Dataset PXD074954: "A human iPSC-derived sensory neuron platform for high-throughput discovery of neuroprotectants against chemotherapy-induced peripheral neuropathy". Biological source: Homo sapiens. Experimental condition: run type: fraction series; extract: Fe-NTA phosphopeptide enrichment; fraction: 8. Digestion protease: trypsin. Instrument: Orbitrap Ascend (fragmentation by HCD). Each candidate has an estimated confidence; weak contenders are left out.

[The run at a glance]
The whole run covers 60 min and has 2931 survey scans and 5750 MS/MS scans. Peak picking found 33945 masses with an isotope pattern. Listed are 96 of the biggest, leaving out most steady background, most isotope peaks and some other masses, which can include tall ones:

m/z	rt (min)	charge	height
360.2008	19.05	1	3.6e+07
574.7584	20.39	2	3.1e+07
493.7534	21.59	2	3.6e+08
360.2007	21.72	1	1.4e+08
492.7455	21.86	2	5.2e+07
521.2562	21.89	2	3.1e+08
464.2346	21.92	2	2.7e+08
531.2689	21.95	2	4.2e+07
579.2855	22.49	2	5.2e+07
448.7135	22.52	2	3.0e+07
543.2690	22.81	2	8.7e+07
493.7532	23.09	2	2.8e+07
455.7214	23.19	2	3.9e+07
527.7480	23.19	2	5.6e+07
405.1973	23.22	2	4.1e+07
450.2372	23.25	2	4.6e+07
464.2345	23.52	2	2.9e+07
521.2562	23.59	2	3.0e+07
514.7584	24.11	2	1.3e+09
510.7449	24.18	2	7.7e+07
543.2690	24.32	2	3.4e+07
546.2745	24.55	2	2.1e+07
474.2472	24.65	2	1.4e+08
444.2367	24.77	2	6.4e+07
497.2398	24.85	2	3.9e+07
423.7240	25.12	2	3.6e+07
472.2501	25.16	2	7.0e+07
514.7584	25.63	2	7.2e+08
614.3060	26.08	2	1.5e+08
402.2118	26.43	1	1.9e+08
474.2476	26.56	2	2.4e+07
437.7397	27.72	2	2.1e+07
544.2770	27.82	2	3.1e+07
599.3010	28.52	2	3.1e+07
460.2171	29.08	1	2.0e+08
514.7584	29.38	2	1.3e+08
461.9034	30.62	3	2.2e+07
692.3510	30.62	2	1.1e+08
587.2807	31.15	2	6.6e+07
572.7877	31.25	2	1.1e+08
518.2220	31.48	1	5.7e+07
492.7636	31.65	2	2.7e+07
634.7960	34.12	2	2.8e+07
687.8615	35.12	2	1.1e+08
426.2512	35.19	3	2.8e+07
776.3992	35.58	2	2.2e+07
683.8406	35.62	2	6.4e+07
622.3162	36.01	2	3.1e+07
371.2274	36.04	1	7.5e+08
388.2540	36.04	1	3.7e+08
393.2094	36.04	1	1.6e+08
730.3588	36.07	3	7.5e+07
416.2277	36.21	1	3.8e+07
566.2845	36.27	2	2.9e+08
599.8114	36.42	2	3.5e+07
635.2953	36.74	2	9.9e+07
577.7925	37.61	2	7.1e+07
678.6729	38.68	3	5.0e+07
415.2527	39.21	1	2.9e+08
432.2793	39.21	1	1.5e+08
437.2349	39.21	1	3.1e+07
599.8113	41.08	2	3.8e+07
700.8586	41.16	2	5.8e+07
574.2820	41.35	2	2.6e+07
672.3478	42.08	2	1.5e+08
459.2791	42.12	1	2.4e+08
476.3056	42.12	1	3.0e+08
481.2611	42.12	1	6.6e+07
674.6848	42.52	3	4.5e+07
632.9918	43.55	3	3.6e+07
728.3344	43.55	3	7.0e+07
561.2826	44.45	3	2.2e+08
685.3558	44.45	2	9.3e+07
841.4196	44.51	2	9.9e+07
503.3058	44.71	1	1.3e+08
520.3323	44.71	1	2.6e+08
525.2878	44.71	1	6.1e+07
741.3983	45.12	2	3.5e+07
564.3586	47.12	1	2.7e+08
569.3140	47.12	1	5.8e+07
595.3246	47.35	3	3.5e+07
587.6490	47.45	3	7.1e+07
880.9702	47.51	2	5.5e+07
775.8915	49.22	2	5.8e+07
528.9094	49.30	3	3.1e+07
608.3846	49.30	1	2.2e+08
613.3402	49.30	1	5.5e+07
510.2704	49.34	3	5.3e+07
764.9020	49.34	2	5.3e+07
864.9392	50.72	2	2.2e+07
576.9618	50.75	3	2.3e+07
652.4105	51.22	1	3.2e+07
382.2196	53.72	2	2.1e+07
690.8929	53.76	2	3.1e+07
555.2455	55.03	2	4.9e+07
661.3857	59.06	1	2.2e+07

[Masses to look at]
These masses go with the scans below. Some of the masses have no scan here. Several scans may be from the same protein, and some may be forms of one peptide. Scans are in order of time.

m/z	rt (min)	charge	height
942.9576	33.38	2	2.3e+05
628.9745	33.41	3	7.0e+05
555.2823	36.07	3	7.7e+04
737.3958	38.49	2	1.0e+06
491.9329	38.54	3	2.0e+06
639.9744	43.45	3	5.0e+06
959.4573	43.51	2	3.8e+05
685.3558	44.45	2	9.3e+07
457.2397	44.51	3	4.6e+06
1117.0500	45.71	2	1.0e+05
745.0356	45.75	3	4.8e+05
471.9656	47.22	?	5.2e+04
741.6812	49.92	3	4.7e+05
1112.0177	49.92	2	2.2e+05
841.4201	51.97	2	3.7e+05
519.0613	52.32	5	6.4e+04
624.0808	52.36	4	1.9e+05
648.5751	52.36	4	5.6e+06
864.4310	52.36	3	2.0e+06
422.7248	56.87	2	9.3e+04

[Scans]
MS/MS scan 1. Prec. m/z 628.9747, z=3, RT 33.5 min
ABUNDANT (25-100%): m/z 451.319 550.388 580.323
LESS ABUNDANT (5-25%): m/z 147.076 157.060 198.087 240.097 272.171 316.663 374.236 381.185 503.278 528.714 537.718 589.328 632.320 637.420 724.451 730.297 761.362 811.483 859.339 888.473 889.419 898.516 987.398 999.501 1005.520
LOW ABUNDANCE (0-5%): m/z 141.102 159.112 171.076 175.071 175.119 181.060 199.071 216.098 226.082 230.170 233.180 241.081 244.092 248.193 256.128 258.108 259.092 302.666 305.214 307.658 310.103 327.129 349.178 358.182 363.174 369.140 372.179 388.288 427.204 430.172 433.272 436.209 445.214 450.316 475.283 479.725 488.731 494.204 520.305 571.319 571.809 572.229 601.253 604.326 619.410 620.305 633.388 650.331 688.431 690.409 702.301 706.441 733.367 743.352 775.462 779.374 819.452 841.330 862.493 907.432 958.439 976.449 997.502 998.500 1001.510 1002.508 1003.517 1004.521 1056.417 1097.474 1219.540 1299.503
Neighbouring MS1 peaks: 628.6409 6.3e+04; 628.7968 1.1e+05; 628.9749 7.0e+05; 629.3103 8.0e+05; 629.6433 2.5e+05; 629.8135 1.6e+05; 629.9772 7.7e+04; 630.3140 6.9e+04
Rank 1: (tmtpro)-S(ph)EEEQSSSSVK(tmtpro) - 0.99
Protein: Heterogeneous nuclear ribonucleoproteins C1/C2 (HNRNPC, P07910)
Annotation: 147.076 int(SS-CO), 157.060 int(SS-H2O), 175.071 int(SS), 198.087 int(QS-H2O), 216.098 int(QS), 240.097 int(EQ-H2O), 241.081 int(EE-H2O), 258.108 int(EQ), 259.092 int(EE), 305.214 tag ion, 451.319 y1, 503.278 b2-H3PO4, 550.388 y2, 601.253 b2, 619.410 y3-H2O, 632.320 b3-H3PO4, 637.420 y3, 702.301 a3, 706.441 y4-H2O, 724.451 y4, 730.297 b3, 761.362 b4-H3PO4, 811.483 y5, 841.330 b4-H2O, 859.339 b4, 889.419 b5-H3PO4, 898.516 y6, 976.449 b6-H3PO4, 987.398 b5, 1056.417 b6-H2O

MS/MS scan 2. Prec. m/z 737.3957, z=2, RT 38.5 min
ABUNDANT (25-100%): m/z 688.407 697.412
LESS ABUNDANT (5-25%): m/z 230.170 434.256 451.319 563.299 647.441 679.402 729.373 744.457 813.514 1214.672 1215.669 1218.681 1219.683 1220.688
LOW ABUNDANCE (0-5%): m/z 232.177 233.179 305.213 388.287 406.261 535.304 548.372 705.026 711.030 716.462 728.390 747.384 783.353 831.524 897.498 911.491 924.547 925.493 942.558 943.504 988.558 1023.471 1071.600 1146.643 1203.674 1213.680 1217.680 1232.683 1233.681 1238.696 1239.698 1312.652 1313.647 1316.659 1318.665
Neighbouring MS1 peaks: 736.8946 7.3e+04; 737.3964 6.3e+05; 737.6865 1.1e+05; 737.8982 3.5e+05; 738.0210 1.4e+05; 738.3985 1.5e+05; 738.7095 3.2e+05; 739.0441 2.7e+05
Rank 1: (tmtpro)-EEPS(ph)PVK(tmtpro) - 0.99
Protein: Microtubule-associated protein 1B (MAP1B, P46821)
Annotation: 305.213 tag ion, 406.261 a1, 434.256 b1, 451.319 y1, 535.304 a2, 563.299 b2, 647.441 y3, 688.407 prec-H3PO4++, 716.462 y4-H3PO4, 728.390 prec-H2O++, 729.373 b4-H3PO4, 813.514 y5-H3PO4, 911.491 y5, 925.493 b6-H3PO4, 942.558 y6-H3PO4, 1023.471 b6

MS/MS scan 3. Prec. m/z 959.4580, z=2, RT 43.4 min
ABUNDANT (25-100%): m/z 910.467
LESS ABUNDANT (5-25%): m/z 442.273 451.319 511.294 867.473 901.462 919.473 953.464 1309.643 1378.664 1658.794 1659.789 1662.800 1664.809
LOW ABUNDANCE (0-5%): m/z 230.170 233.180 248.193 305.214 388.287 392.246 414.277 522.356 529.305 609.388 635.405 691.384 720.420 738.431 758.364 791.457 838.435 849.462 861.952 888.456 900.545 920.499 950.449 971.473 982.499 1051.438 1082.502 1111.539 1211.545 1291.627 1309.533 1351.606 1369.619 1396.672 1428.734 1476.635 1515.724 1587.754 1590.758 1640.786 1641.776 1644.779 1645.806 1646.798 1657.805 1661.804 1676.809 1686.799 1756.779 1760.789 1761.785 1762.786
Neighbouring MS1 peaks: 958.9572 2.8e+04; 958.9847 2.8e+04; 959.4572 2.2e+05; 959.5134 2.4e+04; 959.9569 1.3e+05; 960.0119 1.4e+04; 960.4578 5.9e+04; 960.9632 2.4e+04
Rank 1: (tmtpro)-HS(ph)PTEDEESAK(tmtpro) - 0.95
Protein: Microtubule-associated protein 1B (MAP1B, P46821)
Annotation: 305.214 tag ion, 414.277 a1, 442.273 b1, 451.319 y1, 511.294 b2-H3PO4, 522.356 y2, 609.388 y3, 720.420 y4-H2O, 738.431 y4, 838.435 b5-H3PO4, 849.462 y5-H2O, 867.473 y5, 910.467 prec-H3PO4++, 950.449 prec-H2O++, 953.464 b6-H3PO4, 982.499 y6, 1051.438 b6, 1082.502 b7-H3PO4, 1111.539 y7, 1211.545 b8-H3PO4, 1291.627 y9-H2O, 1309.533 b8, 1309.643 y9, 1369.619 b10-H3PO4, 1378.664 y10-H3PO4, 1476.635 y10

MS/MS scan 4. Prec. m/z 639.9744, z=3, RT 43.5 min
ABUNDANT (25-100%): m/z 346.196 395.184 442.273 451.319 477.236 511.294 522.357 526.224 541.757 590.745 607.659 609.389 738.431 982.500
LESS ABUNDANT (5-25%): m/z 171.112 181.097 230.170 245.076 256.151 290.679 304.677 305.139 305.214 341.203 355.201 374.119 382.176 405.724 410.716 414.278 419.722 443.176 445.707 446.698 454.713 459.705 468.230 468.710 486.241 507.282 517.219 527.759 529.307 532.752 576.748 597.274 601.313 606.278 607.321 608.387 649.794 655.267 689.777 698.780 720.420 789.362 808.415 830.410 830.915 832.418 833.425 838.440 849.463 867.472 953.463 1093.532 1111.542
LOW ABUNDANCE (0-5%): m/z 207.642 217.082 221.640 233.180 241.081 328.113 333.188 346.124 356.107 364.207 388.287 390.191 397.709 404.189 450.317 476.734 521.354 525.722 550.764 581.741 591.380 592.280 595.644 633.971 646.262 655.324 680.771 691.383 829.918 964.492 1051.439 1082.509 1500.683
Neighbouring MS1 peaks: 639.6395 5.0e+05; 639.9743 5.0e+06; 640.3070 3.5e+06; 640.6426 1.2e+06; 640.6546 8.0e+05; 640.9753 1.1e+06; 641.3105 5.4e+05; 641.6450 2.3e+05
The same neutral mass as scan 3, in a different charge state and at about the same time. Recurring here: that scan's b6, y1, y2, y3, y4, y5, y6 and y7.
Rank 1: (tmtpro)-HS(ph)PTEDEESAK(tmtpro) - 0.99
Protein: Microtubule-associated protein 1B (MAP1B, P46821)
Annotation: 217.082 int(ES), 221.640 b1++, 245.076 int(ED), 256.151 b2-H3PO4++, 304.677 b3-H3PO4++, 305.139 b2++, 305.214 tag ion, 328.113 int(TED-H2O), 346.124 int(TED), 355.201 b4-H3PO4++, 356.107 int(EDE-H2O), 374.119 int(EDE), 395.184 b4-H2O++, 404.189 b4++, 414.278 a1, 419.722 b5-H3PO4++, 442.273 b1, 443.176 int(PTED), 451.319 y1, 459.705 b5-H2O++, 468.710 b5++, 477.236 b6-H3PO4++, 511.294 b2-H3PO4, 517.219 b6-H2O++, 522.357 y2, 526.224 b6++, 541.757 b7-H3PO4++, 581.741 b7-H2O++, 590.745 b7++, 591.380 y3-H2O, 606.278 b8-H3PO4++, 609.389 y3, 633.971 prec-H2O+++, 646.262 b8-H2O++, 649.794 b9-H3PO4++, 655.267 b8++, 655.324 y9++, 689.777 b9-H2O++, 698.780 b9++, 720.420 y4-H2O, 738.431 y4, 789.362 b4-H2O, 838.440 b5-H3PO4, 849.463 y5-H2O, 867.472 y5, 953.463 b6-H3PO4, 964.492 y6-H2O, 982.500 y6, 1051.439 b6, 1082.509 b7-H3PO4, 1093.532 y7-H2O, 1111.542 y7

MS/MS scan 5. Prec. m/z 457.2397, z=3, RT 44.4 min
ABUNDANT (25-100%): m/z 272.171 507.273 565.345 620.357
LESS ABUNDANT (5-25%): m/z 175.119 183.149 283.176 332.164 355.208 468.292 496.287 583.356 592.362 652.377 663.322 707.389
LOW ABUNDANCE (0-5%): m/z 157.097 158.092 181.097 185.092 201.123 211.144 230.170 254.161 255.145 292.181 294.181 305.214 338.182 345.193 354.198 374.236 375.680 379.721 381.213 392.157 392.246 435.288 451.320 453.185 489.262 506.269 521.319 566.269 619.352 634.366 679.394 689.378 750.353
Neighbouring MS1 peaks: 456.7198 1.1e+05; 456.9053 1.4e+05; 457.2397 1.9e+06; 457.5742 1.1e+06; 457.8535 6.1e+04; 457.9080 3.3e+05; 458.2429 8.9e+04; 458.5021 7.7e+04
Rank 1: (tmtpro)-SDISPLT(ph)PR - 0.99
Protein: Microtubule-associated protein 1B (MAP1B, P46821)
Annotation: 157.097 int(SP-CO), 158.092 y1-NH3, 175.119 y1, 183.149 int(PL-CO), 185.092 int(SP), 201.123 int(IS), 211.144 int(PL), 254.161 y2-H2O, 255.145 y2-NH3, 272.171 y2, 283.176 y5-H3PO4++, 305.214 tag ion, 332.164 y5++, 355.208 y3-H3PO4, 375.680 y6++, 392.157 int(PLT(ph)), 392.246 b1, 453.185 y3, 468.292 y4-H3PO4, 489.262 b2-H2O, 507.273 b2, 565.345 y5-H3PO4, 566.269 y4, 592.362 a3, 620.357 b3, 652.377 y6-H3PO4, 663.322 y5, 679.394 a4, 689.378 b4-H2O, 707.389 b4, 750.353 y6

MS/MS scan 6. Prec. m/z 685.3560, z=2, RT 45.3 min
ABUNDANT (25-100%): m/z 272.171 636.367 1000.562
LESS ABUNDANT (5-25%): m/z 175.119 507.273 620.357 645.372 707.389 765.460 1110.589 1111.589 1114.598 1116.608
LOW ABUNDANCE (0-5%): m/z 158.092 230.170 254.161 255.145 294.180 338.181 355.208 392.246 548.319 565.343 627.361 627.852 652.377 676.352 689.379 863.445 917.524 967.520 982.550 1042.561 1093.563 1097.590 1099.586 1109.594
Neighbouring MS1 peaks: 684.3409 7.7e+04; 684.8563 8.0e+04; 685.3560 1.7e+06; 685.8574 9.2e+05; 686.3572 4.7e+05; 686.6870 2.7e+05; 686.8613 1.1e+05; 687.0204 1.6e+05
Same neutral mass as scan 5, at another charge. Shared peaks include that scan's b1, b2, b3, b4, y1 and y2.
Rank 1: (tmtpro)-SDISPLT(ph)PR - 0.99
Protein: Microtubule-associated protein 1B (MAP1B, P46821)
Annotation: 158.092 y1-NH3, 175.119 y1, 254.161 y2-H2O, 255.145 y2-NH3, 272.171 y2, 355.208 y3-H3PO4, 392.246 b1, 507.273 b2, 565.343 y5-H3PO4, 620.357 b3, 636.367 prec-H3PO4++, 652.377 y6-H3PO4, 676.352 prec-H2O++, 689.379 b4-H2O, 707.389 b4, 765.460 y7-H3PO4, 863.445 y7, 917.524 b6, 1000.562 b7-H3PO4

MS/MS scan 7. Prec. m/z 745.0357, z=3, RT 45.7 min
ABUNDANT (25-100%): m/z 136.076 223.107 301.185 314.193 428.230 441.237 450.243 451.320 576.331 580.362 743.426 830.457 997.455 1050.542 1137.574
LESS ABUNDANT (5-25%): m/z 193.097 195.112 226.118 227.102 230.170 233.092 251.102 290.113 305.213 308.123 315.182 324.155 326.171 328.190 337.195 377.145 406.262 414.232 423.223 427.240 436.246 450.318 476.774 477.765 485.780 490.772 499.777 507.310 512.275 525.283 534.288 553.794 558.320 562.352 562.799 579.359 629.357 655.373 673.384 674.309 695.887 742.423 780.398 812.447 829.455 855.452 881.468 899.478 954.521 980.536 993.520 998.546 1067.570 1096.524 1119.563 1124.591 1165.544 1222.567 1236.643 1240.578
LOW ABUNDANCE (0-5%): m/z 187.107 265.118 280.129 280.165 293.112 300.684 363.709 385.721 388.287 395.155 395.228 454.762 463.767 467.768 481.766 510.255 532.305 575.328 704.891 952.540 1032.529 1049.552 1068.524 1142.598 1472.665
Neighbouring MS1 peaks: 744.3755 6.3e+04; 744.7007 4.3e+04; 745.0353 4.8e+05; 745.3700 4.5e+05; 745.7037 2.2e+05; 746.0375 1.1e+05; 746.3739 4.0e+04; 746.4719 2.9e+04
Rank 1: (tmtpro)-TTS(ph)PPEVSGYSYEK(tmtpro) - 0.98
Protein: Microtubule-associated protein 1B (MAP1B, P46821)
Annotation: 136.076 imm(Y), 187.107 int(VS), 195.112 int(PP), 223.107 int(YS-CO), 227.102 int(PE), 233.092 int(YS-H2O), 251.102 int(YS), 265.118 int(YE-CO), 290.113 int(SGY-H2O), 293.112 int(YE), 305.213 tag ion, 308.123 int(SGY), 324.155 int(PPE), 326.171 int(PEV), 395.155 int(SGYS), 406.262 b1, 423.223 int(PPEV), 451.320 y1, 507.310 b2, 510.255 int(PPEVS), 562.352 y2-H2O, 576.331 b3-H3PO4, 580.362 y2, 673.384 b4-H3PO4, 674.309 b3, 743.426 y3, 780.398 y11++, 812.447 y4-H2O, 830.457 y4, 899.478 b6-H3PO4, 993.520 y5, 997.455 b6, 998.546 b7-H3PO4, 1032.529 y6-H2O, 1050.542 y6, 1068.524 a7, 1096.524 b7, 1119.563 y7-H2O, 1137.574 y7, 1142.598 b9-H3PO4, 1165.544 b8-H2O, 1222.567 b9-H2O, 1236.643 y8, 1240.578 b9, 1472.665 b11-H2O

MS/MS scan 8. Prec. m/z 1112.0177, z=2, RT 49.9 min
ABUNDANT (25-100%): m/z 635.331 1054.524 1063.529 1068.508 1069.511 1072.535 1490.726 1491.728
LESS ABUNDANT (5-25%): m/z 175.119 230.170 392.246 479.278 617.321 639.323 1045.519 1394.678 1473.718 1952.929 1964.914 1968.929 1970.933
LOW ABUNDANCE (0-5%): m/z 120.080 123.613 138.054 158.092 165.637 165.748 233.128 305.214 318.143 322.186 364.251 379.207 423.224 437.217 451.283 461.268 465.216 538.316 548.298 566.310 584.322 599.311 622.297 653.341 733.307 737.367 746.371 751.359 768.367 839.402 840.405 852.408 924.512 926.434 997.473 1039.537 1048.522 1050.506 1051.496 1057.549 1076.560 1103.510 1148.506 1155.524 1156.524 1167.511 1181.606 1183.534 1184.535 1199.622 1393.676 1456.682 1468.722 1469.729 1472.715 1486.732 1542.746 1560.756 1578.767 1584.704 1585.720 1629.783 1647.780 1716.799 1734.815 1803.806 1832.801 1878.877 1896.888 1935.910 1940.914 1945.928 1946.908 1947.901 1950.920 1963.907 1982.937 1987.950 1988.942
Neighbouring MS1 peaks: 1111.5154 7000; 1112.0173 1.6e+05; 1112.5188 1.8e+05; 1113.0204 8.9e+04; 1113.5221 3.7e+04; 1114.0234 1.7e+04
Rank 1: (tmtpro)-SSSS(ph)PPIDAASAEPYGFR - 0.99
Protein: Microtubule-associated protein 1B (MAP1B, P46821)
Annotation: 120.080 imm(F), 158.092 y1-NH3, 175.119 y1, 305.214 tag ion, 318.143 int(PYG), 322.186 y2, 364.251 a1, 379.207 y3, 392.246 b1, 423.224 int(PPID), 451.283 a2, 461.268 b2-H2O, 465.216 int(PYGF), 479.278 b2, 538.316 a3, 548.298 b3-H2O, 566.310 b3, 622.297 y5-NH3, 635.331 b4-H3PO4, 639.323 y5, 733.307 b4, 768.367 y6, 839.402 y7, 840.405 y7 iso1, 926.434 y8, 997.473 y9, 1050.506 y10-H2O, 1057.549 b8-H3PO4, 1068.508 y10, 1069.511 y10 iso1, 1103.510 prec-NH3++, 1155.524 b8, 1156.524 b8 iso1, 1183.534 y11, 1199.622 b10-H3PO4, 1393.676 y13, 1472.715 y14-H2O, 1486.732 b13-H3PO4, 1490.726 y14, 1584.704 b13, 1585.720 b13 iso1, 1950.920 b17-H3PO4

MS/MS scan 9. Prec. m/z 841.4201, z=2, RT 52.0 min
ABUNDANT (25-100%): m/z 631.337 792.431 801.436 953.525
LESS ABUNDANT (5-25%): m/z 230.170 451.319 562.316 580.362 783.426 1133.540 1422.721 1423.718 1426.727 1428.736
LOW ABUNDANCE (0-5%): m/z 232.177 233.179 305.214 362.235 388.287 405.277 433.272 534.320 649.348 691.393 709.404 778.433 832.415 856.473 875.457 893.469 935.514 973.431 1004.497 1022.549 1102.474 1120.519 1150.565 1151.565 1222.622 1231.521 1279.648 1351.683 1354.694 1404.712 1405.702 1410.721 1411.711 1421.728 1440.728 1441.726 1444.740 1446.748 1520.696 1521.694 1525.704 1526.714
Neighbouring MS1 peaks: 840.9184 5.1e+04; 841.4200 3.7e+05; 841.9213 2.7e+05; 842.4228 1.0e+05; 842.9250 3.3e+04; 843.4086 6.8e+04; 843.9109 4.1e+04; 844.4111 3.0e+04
Rank 1: (tmtpro)-GAES(ph)PFEEK(tmtpro) - 0.99
Protein: Microtubule-associated protein 1B (MAP1B, P46821)
Annotation: 305.214 tag ion, 362.235 b1, 405.277 a2, 433.272 b2, 451.319 y1, 534.320 a3, 562.316 b3, 580.362 y2, 631.337 b4-H3PO4, 691.393 y3-H2O, 709.404 y3, 792.431 prec-H3PO4++, 832.415 prec-H2O++, 856.473 y4, 875.457 b6-H3PO4, 935.514 y5-H2O, 953.525 y5, 973.431 b6, 1004.497 b7-H3PO4, 1022.549 y6-H3PO4, 1102.474 b7, 1120.519 y6, 1133.540 b8-H3PO4, 1222.622 y8-H3PO4, 1231.521 b8

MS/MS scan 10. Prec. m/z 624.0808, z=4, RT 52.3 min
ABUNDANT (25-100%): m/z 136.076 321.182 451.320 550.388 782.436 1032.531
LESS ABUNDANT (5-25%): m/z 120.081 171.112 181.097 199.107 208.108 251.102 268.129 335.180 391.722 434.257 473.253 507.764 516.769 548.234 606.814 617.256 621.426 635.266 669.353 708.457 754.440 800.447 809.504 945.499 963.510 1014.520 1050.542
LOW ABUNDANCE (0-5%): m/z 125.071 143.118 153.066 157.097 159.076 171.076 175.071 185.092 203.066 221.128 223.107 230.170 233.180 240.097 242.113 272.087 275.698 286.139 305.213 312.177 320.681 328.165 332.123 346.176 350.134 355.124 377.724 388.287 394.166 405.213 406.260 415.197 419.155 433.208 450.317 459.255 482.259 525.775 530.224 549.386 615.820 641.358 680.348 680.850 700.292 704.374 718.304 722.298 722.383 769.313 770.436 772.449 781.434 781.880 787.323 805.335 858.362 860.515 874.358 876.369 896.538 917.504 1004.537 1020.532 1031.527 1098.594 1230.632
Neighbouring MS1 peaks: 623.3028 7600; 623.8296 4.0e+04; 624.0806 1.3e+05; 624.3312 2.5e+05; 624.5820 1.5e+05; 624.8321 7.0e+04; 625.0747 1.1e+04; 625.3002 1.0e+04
Rank 1: (tmtpro)-ES(-h2o)SPLYSPTFSDSTSAVK(tmtpro) - 0.45; else (tmtpro)-ESS(-h2o)PLYSPTFSDSTSAVK(tmtpro) - 0.45
Protein: Microtubule-associated protein 1B (MAP1B, P46821)
Annotation (first sequence): 120.081 imm(F), 136.076 imm(Y), 143.118 int(AV-CO), 157.097 int(SP-CO), 159.076 int(SA), 171.112 int(AV), 175.071 int(SD-CO), 181.097 int(PT-H2O), 185.092 int(SP), 199.107 int(PT), 203.066 int(SD), 223.107 int(YS-CO), 251.102 int(YS), 268.129 int(SPT-H2O), 275.698 y2++, 286.139 int(SPT), 305.213 tag ion, 328.165 int(PTF-H2O), 332.123 int(FSD-H2O), 346.176 int(PTF), 350.134 int(FSD), 406.260 a1, 433.208 int(SPTF), 434.257 b1, 451.320 y1, 548.234 int(PTFSD), 550.388 y2, 621.426 y3, 635.266 int(PTFSDS), 669.353 b4-H2O, 708.457 y4, 722.383 y11++, 772.449 a5, 782.436 b5-H2O, 800.447 b5, 809.504 y5, 896.538 y6, 945.499 b6-H2O, 963.510 b6, 1032.531 b7-H2O, 1050.542 b7, 1098.594 y8, 1230.632 b9-H2O

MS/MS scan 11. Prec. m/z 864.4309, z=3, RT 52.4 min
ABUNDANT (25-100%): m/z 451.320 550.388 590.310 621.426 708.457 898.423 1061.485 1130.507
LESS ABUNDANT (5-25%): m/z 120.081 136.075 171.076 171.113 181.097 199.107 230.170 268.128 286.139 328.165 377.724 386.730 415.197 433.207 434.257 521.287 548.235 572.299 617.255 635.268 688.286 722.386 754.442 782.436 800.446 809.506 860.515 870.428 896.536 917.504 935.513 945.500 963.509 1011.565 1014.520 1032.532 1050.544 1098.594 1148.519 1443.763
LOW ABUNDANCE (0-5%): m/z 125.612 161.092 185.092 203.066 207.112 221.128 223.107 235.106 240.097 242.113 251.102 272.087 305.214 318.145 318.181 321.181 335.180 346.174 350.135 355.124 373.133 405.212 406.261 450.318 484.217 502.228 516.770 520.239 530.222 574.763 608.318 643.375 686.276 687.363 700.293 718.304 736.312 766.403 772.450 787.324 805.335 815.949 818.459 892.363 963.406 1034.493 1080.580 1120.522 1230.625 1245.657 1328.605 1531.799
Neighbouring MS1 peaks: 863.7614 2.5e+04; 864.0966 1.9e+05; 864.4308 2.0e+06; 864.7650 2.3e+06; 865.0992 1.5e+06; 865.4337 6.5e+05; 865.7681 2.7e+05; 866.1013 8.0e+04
Rank 1: (tmtpro)-ESS(ph)PLYSPTFSDSTSAVK(tmtpro) - 0.98
Protein: Microtubule-associated protein 1B (MAP1B, P46821)
Annotation: 120.081 imm(F), 136.075 imm(Y), 171.113 int(AV), 181.097 int(PT-H2O), 185.092 int(SP), 199.107 int(PT), 203.066 int(SD), 207.112 int(FS-CO), 223.107 int(YS-CO), 235.106 int(FS), 251.102 int(YS), 268.128 int(SPT-H2O), 286.139 int(SPT), 305.214 tag ion, 328.165 int(PTF-H2O), 346.174 int(PTF), 350.135 int(FSD), 406.261 a1, 433.207 int(SPTF), 434.257 b1, 451.320 y1, 521.287 b2, 548.235 int(PTFSD), 550.388 y2, 590.310 b3-H3PO4, 621.426 y3, 635.268 int(PTFSDS), 687.363 b4-H3PO4, 688.286 b3, 708.457 y4, 722.386 y11++, 800.446 b5-H3PO4, 809.506 y5, 870.428 a5, 896.536 y6, 898.423 b5, 963.509 b6-H3PO4, 1011.565 y7, 1050.544 b7-H3PO4, 1061.485 b6, 1080.580 y8-H2O, 1098.594 y8, 1120.522 a7, 1130.507 b7-H2O, 1148.519 b7, 1245.657 y9, 1328.605 b9-H2O, 1443.763 y11

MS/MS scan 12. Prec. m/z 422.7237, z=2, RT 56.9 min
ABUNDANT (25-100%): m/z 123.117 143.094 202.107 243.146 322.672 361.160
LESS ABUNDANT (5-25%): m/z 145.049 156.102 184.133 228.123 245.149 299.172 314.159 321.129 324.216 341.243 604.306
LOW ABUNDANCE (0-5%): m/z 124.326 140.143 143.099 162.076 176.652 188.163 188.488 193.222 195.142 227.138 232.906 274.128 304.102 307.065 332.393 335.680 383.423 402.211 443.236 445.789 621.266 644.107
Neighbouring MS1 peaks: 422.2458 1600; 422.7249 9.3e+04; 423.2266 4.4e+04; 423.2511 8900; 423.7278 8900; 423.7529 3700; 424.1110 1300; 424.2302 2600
Rank 1: no confident match

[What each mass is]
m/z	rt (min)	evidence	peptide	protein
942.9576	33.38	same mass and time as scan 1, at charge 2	(tmtpro)-S(ph)EEEQSSSSVK(tmtpro)	HNRNPC
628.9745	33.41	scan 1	(tmtpro)-S(ph)EEEQSSSSVK(tmtpro)	HNRNPC
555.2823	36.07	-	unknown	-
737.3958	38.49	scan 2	(tmtpro)-EEPS(ph)PVK(tmtpro)	MAP1B
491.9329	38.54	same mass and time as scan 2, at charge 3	(tmtpro)-EEPS(ph)PVK(tmtpro)	MAP1B
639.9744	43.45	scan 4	(tmtpro)-HS(ph)PTEDEESAK(tmtpro)	MAP1B
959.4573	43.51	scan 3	(tmtpro)-HS(ph)PTEDEESAK(tmtpro)	MAP1B
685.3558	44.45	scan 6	(tmtpro)-SDISPLT(ph)PR	MAP1B
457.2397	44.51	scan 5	(tmtpro)-SDISPLT(ph)PR	MAP1B
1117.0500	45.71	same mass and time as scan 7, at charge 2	(tmtpro)-TTS(ph)PPEVSGYSYEK(tmtpro)	MAP1B
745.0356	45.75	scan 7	(tmtpro)-TTS(ph)PPEVSGYSYEK(tmtpro)	MAP1B
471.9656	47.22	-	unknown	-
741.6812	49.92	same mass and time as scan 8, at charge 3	(tmtpro)-SSSS(ph)PPIDAASAEPYGFR	MAP1B
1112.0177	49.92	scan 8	(tmtpro)-SSSS(ph)PPIDAASAEPYGFR	MAP1B
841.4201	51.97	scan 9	(tmtpro)-GAES(ph)PFEEK(tmtpro)	MAP1B
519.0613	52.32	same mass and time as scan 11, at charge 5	(tmtpro)-ESS(ph)PLYSPTFSDSTSAVK(tmtpro)	MAP1B
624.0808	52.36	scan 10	(tmtpro)-ES(-h2o)SPLYSPTFSDSTSAVK(tmtpro) (site uncertain)	MAP1B
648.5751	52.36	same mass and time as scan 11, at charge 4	(tmtpro)-ESS(ph)PLYSPTFSDSTSAVK(tmtpro)	MAP1B
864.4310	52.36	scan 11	(tmtpro)-ESS(ph)PLYSPTFSDSTSAVK(tmtpro)	MAP1B
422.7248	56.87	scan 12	unknown	-

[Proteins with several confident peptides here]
- Scans 2, 3, 4, 5, 6, 7, 8, 9, 10 and 11: 7 peptides of Microtubule-associated protein 1B (MAP1B, P46821). These scans cover residues 611-617, 969-979, 1424-1432, 1782-1808, 1816-1833 and 1963-1976 of its 2468 residues.